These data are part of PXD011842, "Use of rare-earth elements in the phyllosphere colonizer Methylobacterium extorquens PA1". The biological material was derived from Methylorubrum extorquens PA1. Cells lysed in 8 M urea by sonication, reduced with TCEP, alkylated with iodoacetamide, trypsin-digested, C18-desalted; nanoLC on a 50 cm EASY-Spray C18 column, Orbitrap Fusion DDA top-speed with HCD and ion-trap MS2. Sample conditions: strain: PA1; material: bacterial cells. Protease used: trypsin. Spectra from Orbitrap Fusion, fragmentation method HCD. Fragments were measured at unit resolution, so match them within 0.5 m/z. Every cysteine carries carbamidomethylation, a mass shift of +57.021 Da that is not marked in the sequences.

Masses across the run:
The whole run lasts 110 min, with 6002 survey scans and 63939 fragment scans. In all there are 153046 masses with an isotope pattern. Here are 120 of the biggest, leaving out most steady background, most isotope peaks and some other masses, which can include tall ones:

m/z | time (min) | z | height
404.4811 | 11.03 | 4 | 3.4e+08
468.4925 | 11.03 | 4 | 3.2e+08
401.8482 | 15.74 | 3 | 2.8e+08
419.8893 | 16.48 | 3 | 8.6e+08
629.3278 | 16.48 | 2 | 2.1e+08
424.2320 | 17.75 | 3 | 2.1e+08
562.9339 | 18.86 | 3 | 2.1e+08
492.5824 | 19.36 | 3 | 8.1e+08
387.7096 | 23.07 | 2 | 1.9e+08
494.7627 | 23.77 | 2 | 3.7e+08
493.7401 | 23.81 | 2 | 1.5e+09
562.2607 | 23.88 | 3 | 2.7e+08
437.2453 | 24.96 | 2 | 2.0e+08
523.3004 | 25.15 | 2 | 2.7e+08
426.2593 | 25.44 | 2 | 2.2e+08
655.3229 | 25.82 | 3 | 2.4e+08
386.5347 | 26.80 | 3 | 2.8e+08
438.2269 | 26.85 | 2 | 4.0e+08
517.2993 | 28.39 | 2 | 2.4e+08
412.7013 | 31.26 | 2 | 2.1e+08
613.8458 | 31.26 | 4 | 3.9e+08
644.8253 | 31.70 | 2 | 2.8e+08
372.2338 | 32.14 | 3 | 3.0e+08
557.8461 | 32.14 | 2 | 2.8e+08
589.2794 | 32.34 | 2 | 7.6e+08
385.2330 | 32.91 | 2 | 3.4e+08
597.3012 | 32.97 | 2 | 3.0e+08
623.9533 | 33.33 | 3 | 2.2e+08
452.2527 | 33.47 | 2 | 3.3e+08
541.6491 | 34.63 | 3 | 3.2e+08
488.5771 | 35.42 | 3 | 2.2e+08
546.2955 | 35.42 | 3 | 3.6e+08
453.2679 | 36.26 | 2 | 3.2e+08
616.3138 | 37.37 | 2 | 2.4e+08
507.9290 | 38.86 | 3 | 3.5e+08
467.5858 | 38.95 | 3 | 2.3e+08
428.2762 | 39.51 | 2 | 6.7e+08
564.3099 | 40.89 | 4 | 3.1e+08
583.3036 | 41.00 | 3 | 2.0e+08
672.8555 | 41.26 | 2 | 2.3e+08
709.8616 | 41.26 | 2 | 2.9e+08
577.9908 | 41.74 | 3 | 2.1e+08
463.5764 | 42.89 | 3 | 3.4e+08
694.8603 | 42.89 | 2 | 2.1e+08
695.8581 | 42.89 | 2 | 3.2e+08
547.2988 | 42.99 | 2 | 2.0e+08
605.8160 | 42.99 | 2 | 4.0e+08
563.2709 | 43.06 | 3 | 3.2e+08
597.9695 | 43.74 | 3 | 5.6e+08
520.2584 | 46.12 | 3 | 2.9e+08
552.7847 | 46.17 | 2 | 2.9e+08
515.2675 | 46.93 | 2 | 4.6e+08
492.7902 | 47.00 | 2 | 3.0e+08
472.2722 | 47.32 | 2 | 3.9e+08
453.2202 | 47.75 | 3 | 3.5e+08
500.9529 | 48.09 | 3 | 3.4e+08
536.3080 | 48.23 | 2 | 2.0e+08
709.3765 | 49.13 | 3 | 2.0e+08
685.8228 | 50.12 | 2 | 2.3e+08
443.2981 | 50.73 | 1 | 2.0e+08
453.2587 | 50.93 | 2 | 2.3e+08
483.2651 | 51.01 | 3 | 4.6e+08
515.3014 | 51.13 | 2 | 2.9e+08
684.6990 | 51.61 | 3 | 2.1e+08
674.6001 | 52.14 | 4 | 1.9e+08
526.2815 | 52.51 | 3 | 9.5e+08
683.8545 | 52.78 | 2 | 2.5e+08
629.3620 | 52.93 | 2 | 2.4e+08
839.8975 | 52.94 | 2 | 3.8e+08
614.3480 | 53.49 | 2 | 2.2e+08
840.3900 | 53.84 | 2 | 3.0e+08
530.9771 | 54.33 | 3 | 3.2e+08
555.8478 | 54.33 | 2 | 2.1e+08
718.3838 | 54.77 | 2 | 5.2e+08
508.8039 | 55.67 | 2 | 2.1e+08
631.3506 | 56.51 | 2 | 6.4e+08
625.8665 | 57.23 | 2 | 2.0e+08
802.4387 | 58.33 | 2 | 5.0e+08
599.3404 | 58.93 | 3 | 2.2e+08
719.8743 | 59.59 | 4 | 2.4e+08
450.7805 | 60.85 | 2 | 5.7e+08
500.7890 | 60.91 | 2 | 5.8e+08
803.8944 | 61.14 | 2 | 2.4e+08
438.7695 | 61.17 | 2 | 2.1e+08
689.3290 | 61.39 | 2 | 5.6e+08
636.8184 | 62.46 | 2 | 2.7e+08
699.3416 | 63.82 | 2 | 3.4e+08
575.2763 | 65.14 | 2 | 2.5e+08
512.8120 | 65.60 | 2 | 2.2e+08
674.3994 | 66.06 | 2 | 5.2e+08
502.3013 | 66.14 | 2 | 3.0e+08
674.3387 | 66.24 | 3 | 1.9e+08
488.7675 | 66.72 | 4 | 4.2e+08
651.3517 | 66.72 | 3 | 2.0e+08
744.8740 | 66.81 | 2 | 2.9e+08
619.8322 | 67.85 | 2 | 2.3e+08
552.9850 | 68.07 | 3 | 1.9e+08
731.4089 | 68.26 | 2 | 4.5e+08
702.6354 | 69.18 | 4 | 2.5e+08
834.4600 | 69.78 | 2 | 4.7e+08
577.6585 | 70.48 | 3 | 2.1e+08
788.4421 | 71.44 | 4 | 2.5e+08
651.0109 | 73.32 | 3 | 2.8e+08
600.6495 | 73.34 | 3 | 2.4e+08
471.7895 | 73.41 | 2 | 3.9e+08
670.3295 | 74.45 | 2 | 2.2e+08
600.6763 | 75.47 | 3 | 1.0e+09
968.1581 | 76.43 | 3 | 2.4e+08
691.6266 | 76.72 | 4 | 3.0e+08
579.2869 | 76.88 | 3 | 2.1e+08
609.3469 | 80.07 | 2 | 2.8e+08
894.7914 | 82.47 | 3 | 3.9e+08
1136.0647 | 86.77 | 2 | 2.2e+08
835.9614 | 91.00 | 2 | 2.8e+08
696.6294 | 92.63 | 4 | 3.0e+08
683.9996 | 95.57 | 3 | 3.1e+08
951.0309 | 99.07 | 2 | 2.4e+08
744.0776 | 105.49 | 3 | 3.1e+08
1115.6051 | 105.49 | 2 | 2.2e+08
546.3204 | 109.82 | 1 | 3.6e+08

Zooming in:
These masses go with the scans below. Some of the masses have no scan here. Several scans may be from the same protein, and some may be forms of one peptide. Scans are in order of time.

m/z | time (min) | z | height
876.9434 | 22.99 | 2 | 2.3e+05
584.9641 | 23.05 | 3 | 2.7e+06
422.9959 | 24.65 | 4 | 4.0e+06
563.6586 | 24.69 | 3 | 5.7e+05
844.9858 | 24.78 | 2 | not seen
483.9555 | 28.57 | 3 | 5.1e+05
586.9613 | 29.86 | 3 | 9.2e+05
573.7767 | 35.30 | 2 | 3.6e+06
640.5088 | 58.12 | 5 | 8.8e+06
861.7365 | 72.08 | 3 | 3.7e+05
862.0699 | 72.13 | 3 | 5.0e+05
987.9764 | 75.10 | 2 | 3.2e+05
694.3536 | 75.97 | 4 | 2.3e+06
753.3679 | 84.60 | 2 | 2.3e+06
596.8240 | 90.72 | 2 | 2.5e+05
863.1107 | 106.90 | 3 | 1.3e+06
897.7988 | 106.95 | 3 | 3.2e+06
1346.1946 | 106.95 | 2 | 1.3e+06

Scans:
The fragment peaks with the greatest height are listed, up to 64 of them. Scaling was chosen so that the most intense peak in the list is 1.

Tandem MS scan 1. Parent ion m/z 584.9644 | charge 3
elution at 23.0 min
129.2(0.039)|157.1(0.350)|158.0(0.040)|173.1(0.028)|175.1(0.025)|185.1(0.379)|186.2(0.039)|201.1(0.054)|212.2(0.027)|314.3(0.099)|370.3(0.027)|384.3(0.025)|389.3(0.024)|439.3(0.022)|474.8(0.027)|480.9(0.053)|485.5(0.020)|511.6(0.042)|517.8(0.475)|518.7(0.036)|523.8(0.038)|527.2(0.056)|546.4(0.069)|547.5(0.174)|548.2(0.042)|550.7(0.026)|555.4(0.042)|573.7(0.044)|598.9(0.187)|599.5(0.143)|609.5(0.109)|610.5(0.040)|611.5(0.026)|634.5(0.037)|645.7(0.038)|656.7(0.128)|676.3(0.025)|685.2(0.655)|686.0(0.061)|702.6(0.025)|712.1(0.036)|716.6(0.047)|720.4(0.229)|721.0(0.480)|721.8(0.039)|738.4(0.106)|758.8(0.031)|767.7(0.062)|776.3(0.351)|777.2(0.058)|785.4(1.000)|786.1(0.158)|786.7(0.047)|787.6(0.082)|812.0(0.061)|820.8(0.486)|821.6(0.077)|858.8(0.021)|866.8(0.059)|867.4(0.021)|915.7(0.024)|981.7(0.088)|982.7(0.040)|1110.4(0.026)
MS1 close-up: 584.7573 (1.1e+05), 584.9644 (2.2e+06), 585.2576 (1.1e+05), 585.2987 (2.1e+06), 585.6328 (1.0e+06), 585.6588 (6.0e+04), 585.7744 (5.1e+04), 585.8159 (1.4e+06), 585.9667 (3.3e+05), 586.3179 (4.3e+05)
Putative IDs:
1. LAEAGDSKDKEGYLTR (confident)
From: Carbonic anhydrase (BK022_14205, A0A1S1P8B6, Methylorubrum extorquens)
Fragment ions:
129.2(0.039) = ?|157.1(0.350) = a2 or y1-18|158.0(0.040) = ?|173.1(0.028) = ?|175.1(0.025) = y1|185.1(0.379) = b2|186.2(0.039) = ?|201.1(0.054) = ?|212.2(0.027) = ?|314.3(0.099) = b3|370.3(0.027) = ?|384.3(0.025) = ?|389.3(0.024) = y3|439.3(0.022) = ?|474.8(0.027) = ?|480.9(0.053) = ?|485.5(0.020) = ?|511.6(0.042) = ?|517.8(0.475) = ?|518.7(0.036) = ?|523.8(0.038) = ?|527.2(0.056) = ?|546.4(0.069) = ?|547.5(0.174) = y15^3|548.2(0.042) = ?|550.7(0.026) = ?|555.4(0.042) = y9^2|573.7(0.044) = ?|598.9(0.187) = y10^2|599.5(0.143) = ?|609.5(0.109) = y5|610.5(0.040) = y5 M+1|611.5(0.026) = ?|634.5(0.037) = ?|645.7(0.038) = ?|656.7(0.128) = y11^2|676.3(0.025) = ?|685.2(0.655) = y12^2|686.0(0.061) = ?|702.6(0.025) = ?|712.1(0.036) = ?|716.6(0.047) = ?|720.4(0.229) = y13^2 or y6-18|721.0(0.480) = ?|721.8(0.039) = ?|738.4(0.106) = y6|758.8(0.031) = ?|767.7(0.062) = ?|776.3(0.351) = ?|777.2(0.058) = ?|785.4(1.000) = y14^2|786.1(0.158) = ?|786.7(0.047) = ?|787.6(0.082) = ?|812.0(0.061) = ?|820.8(0.486) = y15^2|821.6(0.077) = ?|858.8(0.021) = ?|866.8(0.059) = y7|867.4(0.021) = ?|915.7(0.024) = ?|981.7(0.088) = y8|982.7(0.040) = y8 M+1|1110.4(0.026) = ?

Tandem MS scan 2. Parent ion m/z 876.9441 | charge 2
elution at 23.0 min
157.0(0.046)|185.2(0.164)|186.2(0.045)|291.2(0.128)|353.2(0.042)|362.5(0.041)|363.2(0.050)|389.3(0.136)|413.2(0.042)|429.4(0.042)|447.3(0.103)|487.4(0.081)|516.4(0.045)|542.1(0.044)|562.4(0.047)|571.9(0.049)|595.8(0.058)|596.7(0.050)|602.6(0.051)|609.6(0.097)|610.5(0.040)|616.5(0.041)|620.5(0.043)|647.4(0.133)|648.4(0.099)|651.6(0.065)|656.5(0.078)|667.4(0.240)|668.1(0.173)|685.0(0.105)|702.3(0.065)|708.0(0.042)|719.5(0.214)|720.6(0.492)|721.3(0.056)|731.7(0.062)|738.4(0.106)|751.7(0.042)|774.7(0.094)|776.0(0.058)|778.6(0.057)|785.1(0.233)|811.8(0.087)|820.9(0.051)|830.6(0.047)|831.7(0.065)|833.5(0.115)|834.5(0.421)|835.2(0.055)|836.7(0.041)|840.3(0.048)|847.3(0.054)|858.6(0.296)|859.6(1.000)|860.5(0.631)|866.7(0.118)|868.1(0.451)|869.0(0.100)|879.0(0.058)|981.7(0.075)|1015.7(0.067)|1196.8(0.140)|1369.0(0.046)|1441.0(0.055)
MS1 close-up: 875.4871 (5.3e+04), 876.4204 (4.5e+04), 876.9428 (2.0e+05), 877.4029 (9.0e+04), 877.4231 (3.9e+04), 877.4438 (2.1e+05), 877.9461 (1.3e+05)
The same neutral mass as scan 1, in a different charge state and at about the same time. The peaks in common include scan 1's y3, y5, y6, y7, y8, y11^2, y12^2 and y14^2.
Putative IDs:
1. LAEAGDSKDKEGYLTR (confident)
From: Carbonic anhydrase (BK022_14205, A0A1S1P8B6, Methylorubrum extorquens)
Fragment ions:
157.0(0.046) = ?|185.2(0.164) = b2|186.2(0.045) = ?|291.2(0.128) = ?|353.2(0.042) = ?|362.5(0.041) = ?|363.2(0.050) = ?|389.3(0.136) = y3|413.2(0.042) = ?|429.4(0.042) = ?|447.3(0.103) = ?|487.4(0.081) = ?|516.4(0.045) = ?|542.1(0.044) = ?|562.4(0.047) = ?|571.9(0.049) = ?|595.8(0.058) = ?|596.7(0.050) = ?|602.6(0.051) = ?|609.6(0.097) = y5|610.5(0.040) = y5 M+1|616.5(0.041) = a7|620.5(0.043) = ?|647.4(0.133) = y11-18^2|648.4(0.099) = ?|651.6(0.065) = ?|656.5(0.078) = y11^2|667.4(0.240) = ?|668.1(0.173) = ?|685.0(0.105) = y12^2|702.3(0.065) = ?|708.0(0.042) = ?|719.5(0.214) = ?|720.6(0.492) = y13^2|721.3(0.056) = y6-17|731.7(0.062) = ?|738.4(0.106) = y6|751.7(0.042) = ?|774.7(0.094) = ?|776.0(0.058) = ?|778.6(0.057) = ?|785.1(0.233) = y14^2|811.8(0.087) = y15-18^2|820.9(0.051) = ?|830.6(0.047) = ?|831.7(0.065) = ?|833.5(0.115) = ?|834.5(0.421) = ?|835.2(0.055) = ?|836.7(0.041) = ?|840.3(0.048) = ?|847.3(0.054) = ?|858.6(0.296) = ?|859.6(1.000) = a9|860.5(0.631) = ?|866.7(0.118) = y7|868.1(0.451) = parent-18^2|869.0(0.100) = ?|879.0(0.058) = ?|981.7(0.075) = y8|1015.7(0.067) = b10|1196.8(0.140) = y10|1369.0(0.046) = ?|1441.0(0.055) = ?

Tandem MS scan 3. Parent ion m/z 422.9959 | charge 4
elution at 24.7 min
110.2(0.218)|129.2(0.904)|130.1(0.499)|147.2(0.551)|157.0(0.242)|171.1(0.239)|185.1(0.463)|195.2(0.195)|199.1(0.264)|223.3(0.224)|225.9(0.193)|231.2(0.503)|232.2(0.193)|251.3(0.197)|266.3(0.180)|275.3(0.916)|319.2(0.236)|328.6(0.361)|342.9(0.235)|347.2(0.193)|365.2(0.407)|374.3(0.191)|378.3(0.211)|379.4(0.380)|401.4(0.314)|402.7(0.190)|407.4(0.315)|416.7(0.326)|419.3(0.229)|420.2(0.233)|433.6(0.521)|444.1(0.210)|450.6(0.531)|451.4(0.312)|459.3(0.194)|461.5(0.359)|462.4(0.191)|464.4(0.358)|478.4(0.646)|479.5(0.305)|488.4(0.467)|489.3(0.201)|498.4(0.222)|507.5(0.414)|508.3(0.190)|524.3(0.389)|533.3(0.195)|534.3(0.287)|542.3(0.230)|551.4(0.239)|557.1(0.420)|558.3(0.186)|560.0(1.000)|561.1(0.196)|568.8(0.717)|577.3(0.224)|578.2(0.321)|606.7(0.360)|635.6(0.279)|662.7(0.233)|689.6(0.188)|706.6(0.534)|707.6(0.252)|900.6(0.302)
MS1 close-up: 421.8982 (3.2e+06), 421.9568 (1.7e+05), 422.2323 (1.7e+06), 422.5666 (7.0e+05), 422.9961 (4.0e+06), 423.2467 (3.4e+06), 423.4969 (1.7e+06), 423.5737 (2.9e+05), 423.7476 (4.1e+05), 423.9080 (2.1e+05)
Putative IDs:
1. VKHIVVLGHATCGGIK (confident)
From: Carbonic anhydrase (BK022_14205, A0A1S1P8B6, Methylorubrum extorquens)
Fragment ions:
110.2(0.218) = immonium H|129.2(0.904) = y1-18|130.1(0.499) = ?|147.2(0.551) = y1|157.0(0.242) = ?|171.1(0.239) = ?|185.1(0.463) = ?|195.2(0.195) = ?|199.1(0.264) = ?|223.3(0.224) = ?|225.9(0.193) = ?|231.2(0.503) = ?|232.2(0.193) = ?|251.3(0.197) = ?|266.3(0.180) = ?|275.3(0.916) = ?|319.2(0.236) = ?|328.6(0.361) = ?|342.9(0.235) = ?|347.2(0.193) = b3-18|365.2(0.407) = b3|374.3(0.191) = y4|378.3(0.211) = ?|379.4(0.380) = ?|401.4(0.314) = ?|402.7(0.190) = ?|407.4(0.315) = ?|416.7(0.326) = ?|419.3(0.229) = ?|420.2(0.233) = ?|433.6(0.521) = ?|444.1(0.210) = ?|450.6(0.531) = y9^2|451.4(0.312) = ?|459.3(0.194) = ?|461.5(0.359) = ?|462.4(0.191) = ?|464.4(0.358) = ?|478.4(0.646) = b4|479.5(0.305) = ?|488.4(0.467) = y14^3|489.3(0.201) = ?|498.4(0.222) = ?|507.5(0.414) = y10^2|508.3(0.190) = ?|524.3(0.389) = ?|533.3(0.195) = ?|534.3(0.287) = y5|542.3(0.230) = ?|551.4(0.239) = ?|557.1(0.420) = y11^2|558.3(0.186) = ?|560.0(1.000) = ?|561.1(0.196) = ?|568.8(0.717) = ?|577.3(0.224) = b5|578.2(0.321) = b11^2|606.7(0.360) = y12^2|635.6(0.279) = y6|662.7(0.233) = ?|689.6(0.188) = ?|706.6(0.534) = y7 or b14-18^2|707.6(0.252) = ?|900.6(0.302) = y9

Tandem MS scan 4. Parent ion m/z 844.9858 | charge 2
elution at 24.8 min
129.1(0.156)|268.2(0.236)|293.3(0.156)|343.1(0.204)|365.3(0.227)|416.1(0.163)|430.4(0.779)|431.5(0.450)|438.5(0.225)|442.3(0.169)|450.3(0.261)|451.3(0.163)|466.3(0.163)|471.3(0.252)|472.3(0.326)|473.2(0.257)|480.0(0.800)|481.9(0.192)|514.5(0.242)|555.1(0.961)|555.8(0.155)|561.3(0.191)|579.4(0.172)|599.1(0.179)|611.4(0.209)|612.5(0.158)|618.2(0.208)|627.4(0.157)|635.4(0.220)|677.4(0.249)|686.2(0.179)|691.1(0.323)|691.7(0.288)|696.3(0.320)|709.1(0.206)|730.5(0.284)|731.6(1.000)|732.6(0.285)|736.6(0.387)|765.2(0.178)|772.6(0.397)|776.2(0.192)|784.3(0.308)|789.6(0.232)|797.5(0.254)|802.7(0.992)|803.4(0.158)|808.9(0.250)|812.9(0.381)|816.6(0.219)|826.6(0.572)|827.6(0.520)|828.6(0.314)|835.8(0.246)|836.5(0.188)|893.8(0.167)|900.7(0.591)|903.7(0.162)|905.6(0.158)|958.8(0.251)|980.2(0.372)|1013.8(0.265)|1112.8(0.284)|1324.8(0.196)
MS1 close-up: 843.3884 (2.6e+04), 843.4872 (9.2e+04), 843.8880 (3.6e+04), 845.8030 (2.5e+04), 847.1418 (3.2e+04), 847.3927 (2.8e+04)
Same neutral mass as scan 3, at another charge and at about the same time. The peaks in common include scan 3's b3, y6 and y9.
Putative IDs:
1. VKHIVVLGHATCGGIK (fairly confident)
From: Carbonic anhydrase (BK022_14205, A0A1S1P8B6, Methylorubrum extorquens)
Fragment ions:
129.1(0.156) = ?|268.2(0.236) = ?|293.3(0.156) = ?|343.1(0.204) = ?|365.3(0.227) = b3|416.1(0.163) = ?|430.4(0.779) = ?|431.5(0.450) = ?|438.5(0.225) = ?|442.3(0.169) = ?|450.3(0.261) = ?|451.3(0.163) = ?|466.3(0.163) = ?|471.3(0.252) = ?|472.3(0.326) = ?|473.2(0.257) = ?|480.0(0.800) = ?|481.9(0.192) = ?|514.5(0.242) = ?|555.1(0.961) = ?|555.8(0.155) = ?|561.3(0.191) = ?|579.4(0.172) = ?|599.1(0.179) = ?|611.4(0.209) = ?|612.5(0.158) = ?|618.2(0.208) = ?|627.4(0.157) = ?|635.4(0.220) = y6|677.4(0.249) = ?|686.2(0.179) = ?|691.1(0.323) = ?|691.7(0.288) = ?|696.3(0.320) = ?|709.1(0.206) = ?|730.5(0.284) = ?|731.6(1.000) = y14^2|732.6(0.285) = ?|736.6(0.387) = ?|765.2(0.178) = ?|772.6(0.397) = ?|776.2(0.192) = ?|784.3(0.308) = ?|789.6(0.232) = b7|797.5(0.254) = ?|802.7(0.992) = ?|803.4(0.158) = ?|808.9(0.250) = ?|812.9(0.381) = ?|816.6(0.219) = ?|826.6(0.572) = ?|827.6(0.520) = ?|828.6(0.314) = ?|835.8(0.246) = ?|836.5(0.188) = ?|893.8(0.167) = ?|900.7(0.591) = y9|903.7(0.162) = ?|905.6(0.158) = ?|958.8(0.251) = ?|980.2(0.372) = ?|1013.8(0.265) = y10|1112.8(0.284) = y11|1324.8(0.196) = y13

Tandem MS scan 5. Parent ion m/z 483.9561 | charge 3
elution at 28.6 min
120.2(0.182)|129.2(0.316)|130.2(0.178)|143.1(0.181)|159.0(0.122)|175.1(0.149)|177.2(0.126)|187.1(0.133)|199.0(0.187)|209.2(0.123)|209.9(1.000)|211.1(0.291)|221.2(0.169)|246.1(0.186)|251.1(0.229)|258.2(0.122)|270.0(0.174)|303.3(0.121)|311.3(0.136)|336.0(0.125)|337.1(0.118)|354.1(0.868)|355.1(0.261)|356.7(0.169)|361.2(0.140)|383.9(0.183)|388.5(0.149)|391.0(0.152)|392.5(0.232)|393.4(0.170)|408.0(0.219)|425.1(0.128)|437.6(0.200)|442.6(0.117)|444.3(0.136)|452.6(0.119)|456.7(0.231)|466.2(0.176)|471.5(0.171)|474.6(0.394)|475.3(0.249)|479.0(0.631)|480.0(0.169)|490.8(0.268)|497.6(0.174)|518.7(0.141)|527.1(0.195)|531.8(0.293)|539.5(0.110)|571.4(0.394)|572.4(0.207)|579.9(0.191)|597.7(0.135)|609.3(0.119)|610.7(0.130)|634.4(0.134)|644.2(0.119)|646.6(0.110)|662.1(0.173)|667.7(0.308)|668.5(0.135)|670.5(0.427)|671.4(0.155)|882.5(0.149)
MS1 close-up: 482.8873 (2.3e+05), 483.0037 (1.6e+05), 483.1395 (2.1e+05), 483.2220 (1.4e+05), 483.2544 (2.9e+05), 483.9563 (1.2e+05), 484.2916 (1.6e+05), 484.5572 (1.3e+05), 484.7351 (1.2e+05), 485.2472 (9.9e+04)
Putative IDs:
1. RVEADVLAAHLKK (leaning)
From: DNA polymerase III subunit gamma/tau (dnaX, A0AAX3WK65, Methylorubrum extorquens), if the peptide is right
Fragment ions:
120.2(0.182) = ?|129.2(0.316) = a1 or y1-18|130.2(0.178) = ?|143.1(0.181) = ?|159.0(0.122) = ?|175.1(0.149) = ?|177.2(0.126) = ?|187.1(0.133) = ?|199.0(0.187) = ?|209.2(0.123) = ?|209.9(1.000) = ?|211.1(0.291) = ?|221.2(0.169) = ?|246.1(0.186) = ?|251.1(0.229) = ?|258.2(0.122) = ?|270.0(0.174) = ?|303.3(0.121) = ?|311.3(0.136) = ?|336.0(0.125) = b6^2|337.1(0.118) = ?|354.1(0.868) = ?|355.1(0.261) = ?|356.7(0.169) = ?|361.2(0.140) = ?|383.9(0.183) = ?|388.5(0.149) = y3|391.0(0.152) = y7^2|392.5(0.232) = b7^2|393.4(0.170) = ?|408.0(0.219) = ?|425.1(0.128) = ?|437.6(0.200) = ?|442.6(0.117) = ?|444.3(0.136) = ?|452.6(0.119) = ?|456.7(0.231) = ?|466.2(0.176) = ?|471.5(0.171) = ?|474.6(0.394) = ?|475.3(0.249) = ?|479.0(0.631) = ?|480.0(0.169) = ?|490.8(0.268) = ?|497.6(0.174) = ?|518.7(0.141) = ?|527.1(0.195) = ?|531.8(0.293) = ?|539.5(0.110) = ?|571.4(0.394) = b5|572.4(0.207) = ?|579.9(0.191) = ?|597.7(0.135) = ?|609.3(0.119) = ?|610.7(0.130) = ?|634.4(0.134) = ?|644.2(0.119) = ?|646.6(0.110) = ?|662.1(0.173) = ?|667.7(0.308) = y6|668.5(0.135) = y6 M+1|670.5(0.427) = b6|671.4(0.155) = b6 M+1|882.5(0.149) = ?

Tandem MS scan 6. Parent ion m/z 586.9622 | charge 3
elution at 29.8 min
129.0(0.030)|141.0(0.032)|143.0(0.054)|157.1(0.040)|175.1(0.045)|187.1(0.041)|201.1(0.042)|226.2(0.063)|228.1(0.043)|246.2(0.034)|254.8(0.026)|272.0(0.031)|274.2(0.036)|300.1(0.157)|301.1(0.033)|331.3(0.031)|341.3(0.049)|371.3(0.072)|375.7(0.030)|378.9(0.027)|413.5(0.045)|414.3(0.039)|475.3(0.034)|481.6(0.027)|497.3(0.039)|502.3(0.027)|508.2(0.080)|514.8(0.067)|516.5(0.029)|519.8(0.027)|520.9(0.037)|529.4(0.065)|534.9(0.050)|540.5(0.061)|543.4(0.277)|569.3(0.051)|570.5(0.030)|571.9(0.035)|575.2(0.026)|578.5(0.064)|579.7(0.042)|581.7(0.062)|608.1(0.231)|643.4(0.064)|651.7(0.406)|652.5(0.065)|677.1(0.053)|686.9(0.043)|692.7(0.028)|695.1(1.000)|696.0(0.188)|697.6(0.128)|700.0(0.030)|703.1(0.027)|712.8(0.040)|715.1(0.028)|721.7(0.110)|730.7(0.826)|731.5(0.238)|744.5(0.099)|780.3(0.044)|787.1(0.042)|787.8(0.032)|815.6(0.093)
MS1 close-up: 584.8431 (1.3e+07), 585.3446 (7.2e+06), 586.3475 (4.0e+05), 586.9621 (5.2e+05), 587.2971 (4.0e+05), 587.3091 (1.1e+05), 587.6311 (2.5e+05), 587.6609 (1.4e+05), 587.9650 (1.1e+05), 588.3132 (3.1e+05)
Putative IDs:
1. ADIASSEGNGTARPSLGR (confident)
From: DNA polymerase III subunit gamma/tau (dnaX, A0AAX3WK65, Methylorubrum extorquens)
Fragment ions:
129.0(0.030) = ?|141.0(0.032) = ?|143.0(0.054) = ?|157.1(0.040) = ?|175.1(0.045) = ?|187.1(0.041) = b2|201.1(0.042) = ?|226.2(0.063) = ?|228.1(0.043) = ?|246.2(0.034) = ?|254.8(0.026) = ?|272.0(0.031) = ?|274.2(0.036) = ?|300.1(0.157) = ?|301.1(0.033) = ?|331.3(0.031) = ?|341.3(0.049) = ?|371.3(0.072) = b4|375.7(0.030) = ?|378.9(0.027) = ?|413.5(0.045) = ?|414.3(0.039) = ?|475.3(0.034) = ?|481.6(0.027) = ?|497.3(0.039) = ?|502.3(0.027) = ?|508.2(0.080) = ?|514.8(0.067) = ?|516.5(0.029) = ?|519.8(0.027) = ?|520.9(0.037) = ?|529.4(0.065) = y5|534.9(0.050) = ?|540.5(0.061) = ?|543.4(0.277) = y11^2|569.3(0.051) = ?|570.5(0.030) = ?|571.9(0.035) = ?|575.2(0.026) = ?|578.5(0.064) = ?|579.7(0.042) = ?|581.7(0.062) = ?|608.1(0.231) = y12^2|643.4(0.064) = ?|651.7(0.406) = y13^2|652.5(0.065) = ?|677.1(0.053) = ?|686.9(0.043) = ?|692.7(0.028) = ?|695.1(1.000) = y14^2|696.0(0.188) = ?|697.6(0.128) = ?|700.0(0.030) = ?|703.1(0.027) = ?|712.8(0.040) = ?|715.1(0.028) = ?|721.7(0.110) = y15-18^2 or y15-17^2|730.7(0.826) = y15^2|731.5(0.238) = ?|744.5(0.099) = ?|780.3(0.044) = ?|787.1(0.042) = ?|787.8(0.032) = ?|815.6(0.093) = ?

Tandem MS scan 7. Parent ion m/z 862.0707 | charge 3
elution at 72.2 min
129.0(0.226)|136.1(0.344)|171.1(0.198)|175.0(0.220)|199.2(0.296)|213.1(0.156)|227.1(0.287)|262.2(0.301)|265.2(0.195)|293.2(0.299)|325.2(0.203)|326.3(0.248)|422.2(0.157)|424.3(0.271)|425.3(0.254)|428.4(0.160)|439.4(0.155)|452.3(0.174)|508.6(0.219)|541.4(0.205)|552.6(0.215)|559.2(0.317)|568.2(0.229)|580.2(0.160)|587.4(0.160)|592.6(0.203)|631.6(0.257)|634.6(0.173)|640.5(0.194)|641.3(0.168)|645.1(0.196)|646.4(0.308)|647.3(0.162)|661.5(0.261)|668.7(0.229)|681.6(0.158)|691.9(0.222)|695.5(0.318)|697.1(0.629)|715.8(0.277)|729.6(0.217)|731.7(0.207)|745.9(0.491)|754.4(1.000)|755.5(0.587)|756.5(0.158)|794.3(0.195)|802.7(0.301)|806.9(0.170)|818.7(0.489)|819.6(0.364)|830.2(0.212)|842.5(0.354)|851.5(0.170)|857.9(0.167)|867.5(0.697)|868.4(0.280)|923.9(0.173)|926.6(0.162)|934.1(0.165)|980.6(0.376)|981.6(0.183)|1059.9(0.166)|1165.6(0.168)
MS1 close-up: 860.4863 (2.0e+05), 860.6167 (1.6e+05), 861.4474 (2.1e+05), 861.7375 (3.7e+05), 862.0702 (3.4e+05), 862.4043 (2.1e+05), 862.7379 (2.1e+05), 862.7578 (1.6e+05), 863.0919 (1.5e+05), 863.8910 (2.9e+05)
Putative IDs:
1. YEMLGKEGQEPEVLLIGCCDSR as its M+1 isotope (confident)
From: Carbonic anhydrase (BK022_14205, A0A1S1P8B6, Methylorubrum extorquens)
Fragment ions:
129.0(0.226) = ?|136.1(0.344) = immonium Y|171.1(0.198) = ?|175.0(0.220) = ?|199.2(0.296) = ?|213.1(0.156) = ?|227.1(0.287) = ?|262.2(0.301) = y2|265.2(0.195) = a2|293.2(0.299) = b2|325.2(0.203) = ?|326.3(0.248) = ?|422.2(0.157) = ?|424.3(0.271) = b3|425.3(0.254) = ?|428.4(0.160) = ?|439.4(0.155) = ?|452.3(0.174) = ?|508.6(0.219) = ?|541.4(0.205) = ?|552.6(0.215) = ?|559.2(0.317) = ?|568.2(0.229) = ?|580.2(0.160) = ?|587.4(0.160) = ?|592.6(0.203) = ?|631.6(0.257) = ?|634.6(0.173) = ?|640.5(0.194) = ?|641.3(0.168) = ?|645.1(0.196) = ?|646.4(0.308) = ?|647.3(0.162) = ?|661.5(0.261) = y11^2|668.7(0.229) = ?|681.6(0.158) = ?|691.9(0.222) = ?|695.5(0.318) = ?|697.1(0.629) = ?|715.8(0.277) = ?|729.6(0.217) = ?|731.7(0.207) = ?|745.9(0.491) = b13^2|754.4(1.000) = y6|755.5(0.587) = y6 M+1|756.5(0.158) = ?|794.3(0.195) = ?|802.7(0.301) = b14^2|806.9(0.170) = ?|818.7(0.489) = ?|819.6(0.364) = ?|830.2(0.212) = ?|842.5(0.354) = ?|851.5(0.170) = b7|857.9(0.167) = ?|867.5(0.697) = y7|868.4(0.280) = y7 M+1|923.9(0.173) = ?|926.6(0.162) = ?|934.1(0.165) = ?|980.6(0.376) = y8|981.6(0.183) = y8 M+1|1059.9(0.166) = ?|1165.6(0.168) = b10

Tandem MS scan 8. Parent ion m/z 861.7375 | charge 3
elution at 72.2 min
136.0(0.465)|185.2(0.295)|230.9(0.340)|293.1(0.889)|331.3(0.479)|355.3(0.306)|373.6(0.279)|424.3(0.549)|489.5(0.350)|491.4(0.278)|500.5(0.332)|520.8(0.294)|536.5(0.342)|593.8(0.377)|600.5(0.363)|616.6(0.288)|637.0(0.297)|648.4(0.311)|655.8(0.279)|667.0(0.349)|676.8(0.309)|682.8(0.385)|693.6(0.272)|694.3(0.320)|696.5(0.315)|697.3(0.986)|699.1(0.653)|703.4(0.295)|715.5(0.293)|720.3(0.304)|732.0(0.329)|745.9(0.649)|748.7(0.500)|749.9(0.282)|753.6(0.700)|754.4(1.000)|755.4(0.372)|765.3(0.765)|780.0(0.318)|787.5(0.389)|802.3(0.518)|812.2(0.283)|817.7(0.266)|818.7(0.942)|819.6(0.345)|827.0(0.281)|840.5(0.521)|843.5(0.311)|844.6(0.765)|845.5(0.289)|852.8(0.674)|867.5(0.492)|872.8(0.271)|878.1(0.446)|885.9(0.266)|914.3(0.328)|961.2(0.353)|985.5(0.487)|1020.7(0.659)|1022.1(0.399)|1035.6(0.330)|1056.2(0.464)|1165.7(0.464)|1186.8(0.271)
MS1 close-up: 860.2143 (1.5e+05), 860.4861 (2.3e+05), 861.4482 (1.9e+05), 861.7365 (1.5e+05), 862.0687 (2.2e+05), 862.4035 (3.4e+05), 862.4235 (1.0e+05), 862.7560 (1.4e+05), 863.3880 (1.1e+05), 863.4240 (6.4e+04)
Putative IDs:
1. YEMLGKEGQEPEVLLIGCCDSR (fairly confident)
From: Carbonic anhydrase (BK022_14205, A0A1S1P8B6, Methylorubrum extorquens)
Fragment ions:
136.0(0.465) = ?|185.2(0.295) = ?|230.9(0.340) = ?|293.1(0.889) = ?|331.3(0.479) = ?|355.3(0.306) = ?|373.6(0.279) = ?|424.3(0.549) = b3|489.5(0.350) = ?|491.4(0.278) = ?|500.5(0.332) = ?|520.8(0.294) = ?|536.5(0.342) = ?|593.8(0.377) = ?|600.5(0.363) = ?|616.6(0.288) = ?|637.0(0.297) = ?|648.4(0.311) = ?|655.8(0.279) = ?|667.0(0.349) = ?|676.8(0.309) = ?|682.8(0.385) = ?|693.6(0.272) = ?|694.3(0.320) = ?|696.5(0.315) = b12^2|697.3(0.986) = y5|699.1(0.653) = ?|703.4(0.295) = ?|715.5(0.293) = ?|720.3(0.304) = ?|732.0(0.329) = ?|745.9(0.649) = b13^2|748.7(0.500) = ?|749.9(0.282) = ?|753.6(0.700) = ?|754.4(1.000) = y6|755.4(0.372) = y6 M+1|765.3(0.765) = ?|780.0(0.318) = ?|787.5(0.389) = ?|802.3(0.518) = ?|812.2(0.283) = ?|817.7(0.266) = ?|818.7(0.942) = ?|819.6(0.345) = ?|827.0(0.281) = ?|840.5(0.521) = ?|843.5(0.311) = ?|844.6(0.765) = ?|845.5(0.289) = ?|852.8(0.674) = ?|867.5(0.492) = y7|872.8(0.271) = ?|878.1(0.446) = ?|885.9(0.266) = ?|914.3(0.328) = ?|961.2(0.353) = ?|985.5(0.487) = ?|1020.7(0.659) = ?|1022.1(0.399) = ?|1035.6(0.330) = ?|1056.2(0.464) = ?|1165.7(0.464) = b10|1186.8(0.271) = ?

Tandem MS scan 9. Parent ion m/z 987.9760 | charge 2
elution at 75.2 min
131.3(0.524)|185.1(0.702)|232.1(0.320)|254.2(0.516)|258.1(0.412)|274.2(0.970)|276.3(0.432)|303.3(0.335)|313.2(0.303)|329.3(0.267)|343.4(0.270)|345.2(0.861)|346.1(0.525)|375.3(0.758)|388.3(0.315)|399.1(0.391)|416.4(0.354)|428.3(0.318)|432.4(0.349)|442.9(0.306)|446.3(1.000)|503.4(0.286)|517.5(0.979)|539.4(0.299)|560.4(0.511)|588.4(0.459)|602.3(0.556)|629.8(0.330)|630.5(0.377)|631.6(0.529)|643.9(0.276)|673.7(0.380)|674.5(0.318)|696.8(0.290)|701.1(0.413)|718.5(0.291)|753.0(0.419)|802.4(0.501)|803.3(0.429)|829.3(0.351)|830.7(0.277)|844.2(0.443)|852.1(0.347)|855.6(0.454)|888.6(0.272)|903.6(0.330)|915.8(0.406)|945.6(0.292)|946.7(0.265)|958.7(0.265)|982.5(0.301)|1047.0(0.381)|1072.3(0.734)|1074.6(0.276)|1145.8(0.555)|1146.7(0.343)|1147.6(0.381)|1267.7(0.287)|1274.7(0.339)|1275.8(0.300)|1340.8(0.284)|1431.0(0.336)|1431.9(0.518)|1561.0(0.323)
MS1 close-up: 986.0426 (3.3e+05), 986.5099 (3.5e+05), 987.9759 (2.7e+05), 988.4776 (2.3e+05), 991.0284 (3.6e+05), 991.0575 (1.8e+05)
Putative IDs:
1. ICAAEGVEAEDEALAAVTR (confident)
From: DNA polymerase III subunit gamma/tau (dnaX, A0AAX3WK65, Methylorubrum extorquens)
Fragment ions:
131.3(0.524) = ?|185.1(0.702) = ?|232.1(0.320) = ?|254.2(0.516) = ?|258.1(0.412) = ?|274.2(0.970) = b2|276.3(0.432) = y2|303.3(0.335) = ?|313.2(0.303) = ?|329.3(0.267) = ?|343.4(0.270) = ?|345.2(0.861) = b3|346.1(0.525) = ?|375.3(0.758) = y3|388.3(0.315) = ?|399.1(0.391) = ?|416.4(0.354) = b4|428.3(0.318) = ?|432.4(0.349) = ?|442.9(0.306) = ?|446.3(1.000) = y4|503.4(0.286) = ?|517.5(0.979) = y5|539.4(0.299) = ?|560.4(0.511) = ?|588.4(0.459) = ?|602.3(0.556) = b6|629.8(0.330) = ?|630.5(0.377) = y6|631.6(0.529) = ?|643.9(0.276) = ?|673.7(0.380) = ?|674.5(0.318) = ?|696.8(0.290) = ?|701.1(0.413) = ?|718.5(0.291) = ?|753.0(0.419) = ?|802.4(0.501) = ?|803.3(0.429) = ?|829.3(0.351) = ?|830.7(0.277) = y8|844.2(0.443) = ?|852.1(0.347) = ?|855.6(0.454) = ?|888.6(0.272) = ?|903.6(0.330) = ?|915.8(0.406) = ?|945.6(0.292) = y9|946.7(0.265) = ?|958.7(0.265) = ?|982.5(0.301) = ?|1047.0(0.381) = ?|1072.3(0.734) = ?|1074.6(0.276) = y10|1145.8(0.555) = y11|1146.7(0.343) = y11 M+1|1147.6(0.381) = ?|1267.7(0.287) = ?|1274.7(0.339) = y12|1275.8(0.300) = y12 M+1|1340.8(0.284) = ?|1431.0(0.336) = y14|1431.9(0.518) = ?|1561.0(0.323) = ?

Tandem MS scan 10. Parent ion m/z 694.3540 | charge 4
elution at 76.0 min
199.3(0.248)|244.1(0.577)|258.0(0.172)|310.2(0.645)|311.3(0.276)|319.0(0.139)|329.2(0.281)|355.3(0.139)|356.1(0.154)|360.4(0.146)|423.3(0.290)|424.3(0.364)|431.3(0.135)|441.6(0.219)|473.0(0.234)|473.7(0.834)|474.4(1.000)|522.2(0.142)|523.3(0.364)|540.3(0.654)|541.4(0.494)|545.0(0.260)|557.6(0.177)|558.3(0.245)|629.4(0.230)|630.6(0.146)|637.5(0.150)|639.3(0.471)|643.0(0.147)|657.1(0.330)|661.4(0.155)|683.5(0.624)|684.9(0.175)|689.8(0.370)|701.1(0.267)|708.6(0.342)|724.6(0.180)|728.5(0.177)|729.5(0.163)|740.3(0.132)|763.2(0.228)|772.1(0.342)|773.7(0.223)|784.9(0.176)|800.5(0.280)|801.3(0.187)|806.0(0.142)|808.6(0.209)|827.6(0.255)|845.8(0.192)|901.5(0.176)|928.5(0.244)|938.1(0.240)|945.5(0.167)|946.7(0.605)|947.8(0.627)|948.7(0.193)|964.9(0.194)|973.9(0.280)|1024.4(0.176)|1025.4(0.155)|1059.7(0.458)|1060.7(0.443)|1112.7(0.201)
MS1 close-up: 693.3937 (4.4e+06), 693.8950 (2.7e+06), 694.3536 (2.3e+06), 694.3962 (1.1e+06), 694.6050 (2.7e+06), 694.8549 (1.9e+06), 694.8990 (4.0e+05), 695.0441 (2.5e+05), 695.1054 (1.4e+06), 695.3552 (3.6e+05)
Putative IDs: no reliable match

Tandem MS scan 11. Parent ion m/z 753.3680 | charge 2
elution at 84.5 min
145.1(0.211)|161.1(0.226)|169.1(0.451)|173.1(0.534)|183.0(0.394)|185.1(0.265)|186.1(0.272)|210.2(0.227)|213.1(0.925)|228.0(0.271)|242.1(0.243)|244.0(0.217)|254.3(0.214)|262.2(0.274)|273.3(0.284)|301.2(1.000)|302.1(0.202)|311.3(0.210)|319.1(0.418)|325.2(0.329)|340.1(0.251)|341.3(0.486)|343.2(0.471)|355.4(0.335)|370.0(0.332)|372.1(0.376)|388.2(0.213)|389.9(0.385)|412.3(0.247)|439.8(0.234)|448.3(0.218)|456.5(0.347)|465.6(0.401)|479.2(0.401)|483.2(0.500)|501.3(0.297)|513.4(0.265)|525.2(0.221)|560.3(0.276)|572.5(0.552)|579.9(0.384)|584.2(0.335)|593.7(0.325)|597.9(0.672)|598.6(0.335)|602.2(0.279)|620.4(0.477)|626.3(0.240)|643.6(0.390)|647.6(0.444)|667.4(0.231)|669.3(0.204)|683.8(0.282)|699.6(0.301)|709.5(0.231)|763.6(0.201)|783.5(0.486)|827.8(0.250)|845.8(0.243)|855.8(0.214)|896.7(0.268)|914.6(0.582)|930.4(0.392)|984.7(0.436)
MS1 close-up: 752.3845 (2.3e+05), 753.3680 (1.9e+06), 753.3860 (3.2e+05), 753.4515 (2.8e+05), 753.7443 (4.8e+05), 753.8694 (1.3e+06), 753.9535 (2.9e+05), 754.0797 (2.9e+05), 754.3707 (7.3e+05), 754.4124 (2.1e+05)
Putative IDs:
1. DGQSLAASALIGCTAA (confident)
From: Carbonic anhydrase (BK022_14205, A0A1S1P8B6, Methylorubrum extorquens)
Fragment ions:
145.1(0.211) = a2|161.1(0.226) = y2|169.1(0.451) = ?|173.1(0.534) = b2|183.0(0.394) = ?|185.1(0.265) = ?|186.1(0.272) = ?|210.2(0.227) = ?|213.1(0.925) = ?|228.0(0.271) = ?|242.1(0.243) = ?|244.0(0.217) = ?|254.3(0.214) = ?|262.2(0.274) = y3|273.3(0.284) = a3|301.2(1.000) = b3|302.1(0.202) = ?|311.3(0.210) = ?|319.1(0.418) = ?|325.2(0.329) = ?|340.1(0.251) = ?|341.3(0.486) = ?|343.2(0.471) = ?|355.4(0.335) = ?|370.0(0.332) = ?|372.1(0.376) = ?|388.2(0.213) = b4|389.9(0.385) = ?|412.3(0.247) = ?|439.8(0.234) = ?|448.3(0.218) = ?|456.5(0.347) = ?|465.6(0.401) = ?|479.2(0.401) = y5|483.2(0.500) = ?|501.3(0.297) = b5|513.4(0.265) = ?|525.2(0.221) = ?|560.3(0.276) = ?|572.5(0.552) = b6|579.9(0.384) = ?|584.2(0.335) = ?|593.7(0.325) = ?|597.9(0.672) = ?|598.6(0.335) = ?|602.2(0.279) = ?|620.4(0.477) = ?|626.3(0.240) = b7-17|643.6(0.390) = b7|647.6(0.444) = ?|667.4(0.231) = ?|669.3(0.204) = ?|683.8(0.282) = ?|699.6(0.301) = ?|709.5(0.231) = ?|763.6(0.201) = ?|783.5(0.486) = ?|827.8(0.250) = ?|845.8(0.243) = ?|855.8(0.214) = ?|896.7(0.268) = b10-18|914.6(0.582) = b10|930.4(0.392) = ?|984.7(0.436) = ?

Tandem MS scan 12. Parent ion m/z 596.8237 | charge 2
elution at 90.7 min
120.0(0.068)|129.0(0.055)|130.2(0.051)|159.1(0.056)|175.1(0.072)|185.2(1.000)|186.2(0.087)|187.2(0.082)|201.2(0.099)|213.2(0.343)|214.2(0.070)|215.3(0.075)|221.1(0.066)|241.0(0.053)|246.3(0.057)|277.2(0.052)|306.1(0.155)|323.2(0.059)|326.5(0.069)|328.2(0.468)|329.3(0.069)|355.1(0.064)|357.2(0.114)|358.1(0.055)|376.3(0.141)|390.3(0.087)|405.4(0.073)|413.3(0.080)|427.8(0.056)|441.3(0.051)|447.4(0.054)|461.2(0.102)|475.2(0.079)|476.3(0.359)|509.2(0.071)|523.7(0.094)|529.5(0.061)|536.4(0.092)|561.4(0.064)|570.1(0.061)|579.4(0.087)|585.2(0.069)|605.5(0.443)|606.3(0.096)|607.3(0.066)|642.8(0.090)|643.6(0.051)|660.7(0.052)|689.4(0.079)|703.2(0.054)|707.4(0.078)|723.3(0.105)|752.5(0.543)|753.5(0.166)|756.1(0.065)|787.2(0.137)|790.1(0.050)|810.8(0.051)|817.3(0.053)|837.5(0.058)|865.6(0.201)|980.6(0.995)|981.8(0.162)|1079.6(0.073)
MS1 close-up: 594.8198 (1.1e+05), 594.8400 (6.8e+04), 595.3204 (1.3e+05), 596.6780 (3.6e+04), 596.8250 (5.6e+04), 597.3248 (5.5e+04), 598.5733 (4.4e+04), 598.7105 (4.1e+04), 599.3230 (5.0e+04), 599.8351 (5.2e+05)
Putative IDs:
1. IVDLFEAVMR (confident)
From: DNA polymerase III subunit gamma/tau (dnaX, A0AAX3WK65, Methylorubrum extorquens)
Fragment ions:
120.0(0.068) = ?|129.0(0.055) = ?|130.2(0.051) = ?|159.1(0.056) = ?|175.1(0.072) = y1|185.2(1.000) = a2|186.2(0.087) = ?|187.2(0.082) = ?|201.2(0.099) = ?|213.2(0.343) = b2|214.2(0.070) = ?|215.3(0.075) = ?|221.1(0.066) = ?|241.0(0.053) = ?|246.3(0.057) = ?|277.2(0.052) = ?|306.1(0.155) = y2|323.2(0.059) = ?|326.5(0.069) = ?|328.2(0.468) = b3|329.3(0.069) = ?|355.1(0.064) = ?|357.2(0.114) = ?|358.1(0.055) = ?|376.3(0.141) = ?|390.3(0.087) = ?|405.4(0.073) = y3|413.3(0.080) = a4|427.8(0.056) = ?|441.3(0.051) = b4|447.4(0.054) = ?|461.2(0.102) = ?|475.2(0.079) = ?|476.3(0.359) = y4|509.2(0.071) = ?|523.7(0.094) = ?|529.5(0.061) = ?|536.4(0.092) = ?|561.4(0.064) = ?|570.1(0.061) = ?|579.4(0.087) = ?|585.2(0.069) = ?|605.5(0.443) = y5|606.3(0.096) = y5 M+1|607.3(0.066) = ?|642.8(0.090) = ?|643.6(0.051) = ?|660.7(0.052) = ?|689.4(0.079) = ?|703.2(0.054) = ?|707.4(0.078) = ?|723.3(0.105) = ?|752.5(0.543) = y6|753.5(0.166) = y6 M+1|756.1(0.065) = ?|787.2(0.137) = ?|790.1(0.050) = ?|810.8(0.051) = ?|817.3(0.053) = ?|837.5(0.058) = ?|865.6(0.201) = y7|980.6(0.995) = y8|981.8(0.162) = y8 M+1|1079.6(0.073) = y9

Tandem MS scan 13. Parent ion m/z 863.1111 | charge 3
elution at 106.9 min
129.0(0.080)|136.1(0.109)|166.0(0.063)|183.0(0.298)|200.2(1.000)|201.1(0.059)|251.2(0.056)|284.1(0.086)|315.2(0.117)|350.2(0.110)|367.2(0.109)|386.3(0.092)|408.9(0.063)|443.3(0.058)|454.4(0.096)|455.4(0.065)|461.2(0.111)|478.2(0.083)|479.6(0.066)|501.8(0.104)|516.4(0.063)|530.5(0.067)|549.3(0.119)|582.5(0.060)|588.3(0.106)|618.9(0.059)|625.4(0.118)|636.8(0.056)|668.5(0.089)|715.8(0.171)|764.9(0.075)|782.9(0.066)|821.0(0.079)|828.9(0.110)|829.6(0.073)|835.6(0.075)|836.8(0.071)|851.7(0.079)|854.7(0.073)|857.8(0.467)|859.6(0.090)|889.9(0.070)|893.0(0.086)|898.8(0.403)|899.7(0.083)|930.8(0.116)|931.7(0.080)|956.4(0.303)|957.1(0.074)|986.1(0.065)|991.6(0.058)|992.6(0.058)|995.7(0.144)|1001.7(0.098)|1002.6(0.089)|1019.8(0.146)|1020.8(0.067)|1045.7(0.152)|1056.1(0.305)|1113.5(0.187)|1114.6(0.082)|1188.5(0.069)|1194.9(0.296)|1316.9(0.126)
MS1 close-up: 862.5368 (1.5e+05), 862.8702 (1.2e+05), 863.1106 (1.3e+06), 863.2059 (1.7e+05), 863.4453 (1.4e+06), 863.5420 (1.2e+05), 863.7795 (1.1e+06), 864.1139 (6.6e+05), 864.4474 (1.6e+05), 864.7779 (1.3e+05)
Putative IDs:
1. AQYDAGADPAVVLSDLAGFTHLVTR (confident)
From: DNA polymerase III subunit gamma/tau (dnaX, A0AAX3WK65, Methylorubrum extorquens)
Fragment ions:
129.0(0.080) = ?|136.1(0.109) = immonium Y|166.0(0.063) = ?|183.0(0.298) = ?|200.2(1.000) = b2|201.1(0.059) = ?|251.2(0.056) = ?|284.1(0.086) = ?|315.2(0.117) = ?|350.2(0.110) = ?|367.2(0.109) = ?|386.3(0.092) = ?|408.9(0.063) = ?|443.3(0.058) = ?|454.4(0.096) = ?|455.4(0.065) = ?|461.2(0.111) = b4-17|478.2(0.083) = b4|479.6(0.066) = ?|501.8(0.104) = ?|516.4(0.063) = ?|530.5(0.067) = ?|549.3(0.119) = b5|582.5(0.060) = ?|588.3(0.106) = b6-18|618.9(0.059) = ?|625.4(0.118) = y5|636.8(0.056) = ?|668.5(0.089) = ?|715.8(0.171) = y13^2|764.9(0.075) = y14^2|782.9(0.066) = ?|821.0(0.079) = ?|828.9(0.110) = ?|829.6(0.073) = b17^2|835.6(0.075) = ?|836.8(0.071) = ?|851.7(0.079) = ?|854.7(0.073) = ?|857.8(0.467) = ?|859.6(0.090) = ?|889.9(0.070) = ?|893.0(0.086) = ?|898.8(0.403) = y17^2|899.7(0.083) = ?|930.8(0.116) = y8|931.7(0.080) = ?|956.4(0.303) = y18^2|957.1(0.074) = ?|986.1(0.065) = ?|991.6(0.058) = y19^2|992.6(0.058) = ?|995.7(0.144) = ?|1001.7(0.098) = y9|1002.6(0.089) = ?|1019.8(0.146) = ?|1020.8(0.067) = ?|1045.7(0.152) = ?|1056.1(0.305) = ?|1113.5(0.187) = y22^2|1114.6(0.082) = ?|1188.5(0.069) = ?|1194.9(0.296) = y23^2|1316.9(0.126) = y12

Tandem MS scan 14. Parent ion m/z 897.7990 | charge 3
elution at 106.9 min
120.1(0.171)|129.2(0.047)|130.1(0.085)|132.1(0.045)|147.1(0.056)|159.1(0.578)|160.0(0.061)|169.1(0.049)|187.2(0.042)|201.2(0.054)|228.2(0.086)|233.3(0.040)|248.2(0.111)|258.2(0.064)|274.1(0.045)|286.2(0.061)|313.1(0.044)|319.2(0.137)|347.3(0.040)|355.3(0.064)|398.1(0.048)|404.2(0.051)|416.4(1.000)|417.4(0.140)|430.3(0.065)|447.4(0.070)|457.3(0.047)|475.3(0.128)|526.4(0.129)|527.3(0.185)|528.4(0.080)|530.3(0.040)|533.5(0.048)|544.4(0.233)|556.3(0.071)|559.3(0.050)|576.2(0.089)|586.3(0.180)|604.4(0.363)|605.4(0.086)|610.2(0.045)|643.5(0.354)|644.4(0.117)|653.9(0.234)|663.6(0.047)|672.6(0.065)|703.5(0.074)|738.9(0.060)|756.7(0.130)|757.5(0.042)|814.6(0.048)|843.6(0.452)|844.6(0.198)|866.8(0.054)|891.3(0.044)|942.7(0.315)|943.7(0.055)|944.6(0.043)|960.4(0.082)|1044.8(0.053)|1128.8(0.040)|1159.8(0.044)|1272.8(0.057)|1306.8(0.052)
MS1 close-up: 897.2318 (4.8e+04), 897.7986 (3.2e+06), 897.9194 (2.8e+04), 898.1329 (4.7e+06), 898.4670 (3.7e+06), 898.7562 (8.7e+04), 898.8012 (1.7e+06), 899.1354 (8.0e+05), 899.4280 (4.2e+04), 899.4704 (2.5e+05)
Putative IDs:
1. AAGFGAEPLSSGNFIGSWVSLVQPATK (confident)
From: Carbonic anhydrase (BK022_14205, A0A1S1P8B6, Methylorubrum extorquens)
Fragment ions:
120.1(0.171) = immonium F|129.2(0.047) = y1-18|130.1(0.085) = ?|132.1(0.045) = ?|147.1(0.056) = y1|159.1(0.578) = immonium W|160.0(0.061) = ?|169.1(0.049) = ?|187.2(0.042) = ?|201.2(0.054) = ?|228.2(0.086) = ?|233.3(0.040) = ?|248.2(0.111) = y2|258.2(0.064) = ?|274.1(0.045) = ?|286.2(0.061) = ?|313.1(0.044) = ?|319.2(0.137) = y3|347.3(0.040) = b4|355.3(0.064) = ?|398.1(0.048) = ?|404.2(0.051) = b5|416.4(1.000) = y4|417.4(0.140) = y4 M+1|430.3(0.065) = ?|447.4(0.070) = a6|457.3(0.047) = b6-18|475.3(0.128) = b6|526.4(0.129) = y5-18|527.3(0.185) = y5-17|528.4(0.080) = y5-17 M+1|530.3(0.040) = ?|533.5(0.048) = ?|544.4(0.233) = y5|556.3(0.071) = ?|559.3(0.050) = ?|576.2(0.089) = ?|586.3(0.180) = b7-18|604.4(0.363) = b7|605.4(0.086) = b7 M+1|610.2(0.045) = ?|643.5(0.354) = y6|644.4(0.117) = y6 M+1|653.9(0.234) = b14^2|663.6(0.047) = ?|672.6(0.065) = ?|703.5(0.074) = ?|738.9(0.060) = b16^2|756.7(0.130) = y7|757.5(0.042) = y7 M+1|814.6(0.048) = b9|843.6(0.452) = y8|844.6(0.198) = y8 M+1|866.8(0.054) = ?|891.3(0.044) = ?|942.7(0.315) = y9|943.7(0.055) = y9 M+1|944.6(0.043) = ?|960.4(0.082) = ?|1044.8(0.053) = y20^2|1128.8(0.040) = y10|1159.8(0.044) = b13|1272.8(0.057) = y12|1306.8(0.052) = b14

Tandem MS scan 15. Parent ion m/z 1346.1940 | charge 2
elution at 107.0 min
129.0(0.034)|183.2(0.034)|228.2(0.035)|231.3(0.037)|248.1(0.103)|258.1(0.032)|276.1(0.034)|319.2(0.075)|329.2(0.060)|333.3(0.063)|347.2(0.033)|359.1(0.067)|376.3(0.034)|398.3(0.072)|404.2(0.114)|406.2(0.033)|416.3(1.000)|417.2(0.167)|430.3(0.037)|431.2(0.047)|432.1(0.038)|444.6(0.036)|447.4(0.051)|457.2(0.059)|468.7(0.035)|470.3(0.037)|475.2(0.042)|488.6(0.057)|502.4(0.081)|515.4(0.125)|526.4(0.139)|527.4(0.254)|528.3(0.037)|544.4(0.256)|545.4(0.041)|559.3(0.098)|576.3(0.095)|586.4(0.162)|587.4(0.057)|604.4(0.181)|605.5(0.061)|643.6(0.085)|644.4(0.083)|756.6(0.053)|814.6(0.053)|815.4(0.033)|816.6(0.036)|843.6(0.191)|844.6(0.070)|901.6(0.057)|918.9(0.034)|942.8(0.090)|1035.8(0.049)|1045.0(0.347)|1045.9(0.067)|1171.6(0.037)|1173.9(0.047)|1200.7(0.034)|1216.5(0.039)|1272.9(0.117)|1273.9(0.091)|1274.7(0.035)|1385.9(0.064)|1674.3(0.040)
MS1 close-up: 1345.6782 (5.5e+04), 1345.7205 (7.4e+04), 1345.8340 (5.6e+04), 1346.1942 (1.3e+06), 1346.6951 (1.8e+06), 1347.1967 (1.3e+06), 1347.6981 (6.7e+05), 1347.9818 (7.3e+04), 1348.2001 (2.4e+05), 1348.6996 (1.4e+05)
Same neutral mass as scan 14, at another charge and at about the same time. Recurring here: that scan's y4, y5, y6, y7, y8, y9, y12 and y20^2.
Putative IDs:
1. AAGFGAEPLSSGNFIGSWVSLVQPATK (confident)
From: Carbonic anhydrase (BK022_14205, A0A1S1P8B6, Methylorubrum extorquens)
Fragment ions:
129.0(0.034) = ?|183.2(0.034) = ?|228.2(0.035) = ?|231.3(0.037) = y2-17|248.1(0.103) = y2|258.1(0.032) = ?|276.1(0.034) = ?|319.2(0.075) = ?|329.2(0.060) = b4-18|333.3(0.063) = ?|347.2(0.033) = b4|359.1(0.067) = ?|376.3(0.034) = a5|398.3(0.072) = y4-18|404.2(0.114) = b5|406.2(0.033) = ?|416.3(1.000) = y4|417.2(0.167) = y4 M+1|430.3(0.037) = ?|431.2(0.047) = ?|432.1(0.038) = ?|444.6(0.036) = ?|447.4(0.051) = a6|457.2(0.059) = b6-18|468.7(0.035) = ?|470.3(0.037) = ?|475.2(0.042) = b6|488.6(0.057) = ?|502.4(0.081) = ?|515.4(0.125) = ?|526.4(0.139) = y5-18|527.4(0.254) = y5-17|528.3(0.037) = y5-17 M+1|544.4(0.256) = y5|545.4(0.041) = y5 M+1|559.3(0.098) = ?|576.3(0.095) = a7|586.4(0.162) = b7-18|587.4(0.057) = b7-18 M+1|604.4(0.181) = b7|605.5(0.061) = b7 M+1|643.6(0.085) = y6|644.4(0.083) = ?|756.6(0.053) = y7|814.6(0.053) = b9|815.4(0.033) = b9 M+1|816.6(0.036) = ?|843.6(0.191) = y8|844.6(0.070) = y8 M+1|901.6(0.057) = b10|918.9(0.034) = ?|942.8(0.090) = y9|1035.8(0.049) = ?|1045.0(0.347) = y20^2|1045.9(0.067) = ?|1171.6(0.037) = ?|1173.9(0.047) = ?|1200.7(0.034) = ?|1216.5(0.039) = ?|1272.9(0.117) = y12|1273.9(0.091) = y12 M+1|1274.7(0.035) = ?|1385.9(0.064) = y13|1674.3(0.040) = ?

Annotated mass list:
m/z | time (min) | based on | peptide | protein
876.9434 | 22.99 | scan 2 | LAEAGDSKDKEGYLTR | Carbonic anhydrase (A0A1S1P8B6)
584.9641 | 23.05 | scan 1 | LAEAGDSKDKEGYLTR | Carbonic anhydrase (A0A1S1P8B6)
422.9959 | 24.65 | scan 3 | VKHIVVLGHATCGGIK | Carbonic anhydrase (A0A1S1P8B6)
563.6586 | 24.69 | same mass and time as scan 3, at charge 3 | VKHIVVLGHATCGGIK | Carbonic anhydrase (A0A1S1P8B6)
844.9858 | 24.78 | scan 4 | VKHIVVLGHATCGGIK | Carbonic anhydrase (A0A1S1P8B6)
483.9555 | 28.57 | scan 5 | RVEADVLAAHLKK (uncertain) | dnaX, if the peptide is right
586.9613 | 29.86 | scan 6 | ADIASSEGNGTARPSLGR | dnaX
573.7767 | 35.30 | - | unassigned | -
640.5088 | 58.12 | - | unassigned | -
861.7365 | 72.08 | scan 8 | YEMLGKEGQEPEVLLIGCCDSR | Carbonic anhydrase (A0A1S1P8B6)
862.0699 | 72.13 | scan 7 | YEMLGKEGQEPEVLLIGCCDSR as its M+1 isotope | Carbonic anhydrase (A0A1S1P8B6)
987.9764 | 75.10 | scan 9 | ICAAEGVEAEDEALAAVTR | dnaX
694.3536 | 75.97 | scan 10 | unassigned | -
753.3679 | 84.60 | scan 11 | DGQSLAASALIGCTAA | Carbonic anhydrase (A0A1S1P8B6)
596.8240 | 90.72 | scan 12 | IVDLFEAVMR | dnaX
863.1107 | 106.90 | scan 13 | AQYDAGADPAVVLSDLAGFTHLVTR | dnaX
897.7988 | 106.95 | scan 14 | AAGFGAEPLSSGNFIGSWVSLVQPATK | Carbonic anhydrase (A0A1S1P8B6)
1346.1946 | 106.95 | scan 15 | AAGFGAEPLSSGNFIGSWVSLVQPATK | Carbonic anhydrase (A0A1S1P8B6)

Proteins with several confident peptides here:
- Scans 1, 2, 3, 4, 7, 8, 11, 14 and 15: 5 peptides of Carbonic anhydrase (BK022_14205, A0A1S1P8B6, Methylorubrum extorquens). These scans cover residues 25-46, 95-137, 139-154 and 213-228 of its 228 residues.
- Scans 6, 9, 12 and 13: 4 peptides of DNA polymerase III subunit gamma/tau (dnaX, A0AAX3WK65, Methylorubrum extorquens). These scans cover residues 222-240, 281-290, 302-326 and 408-425 of its 626 residues. Scan 5 may belong here too.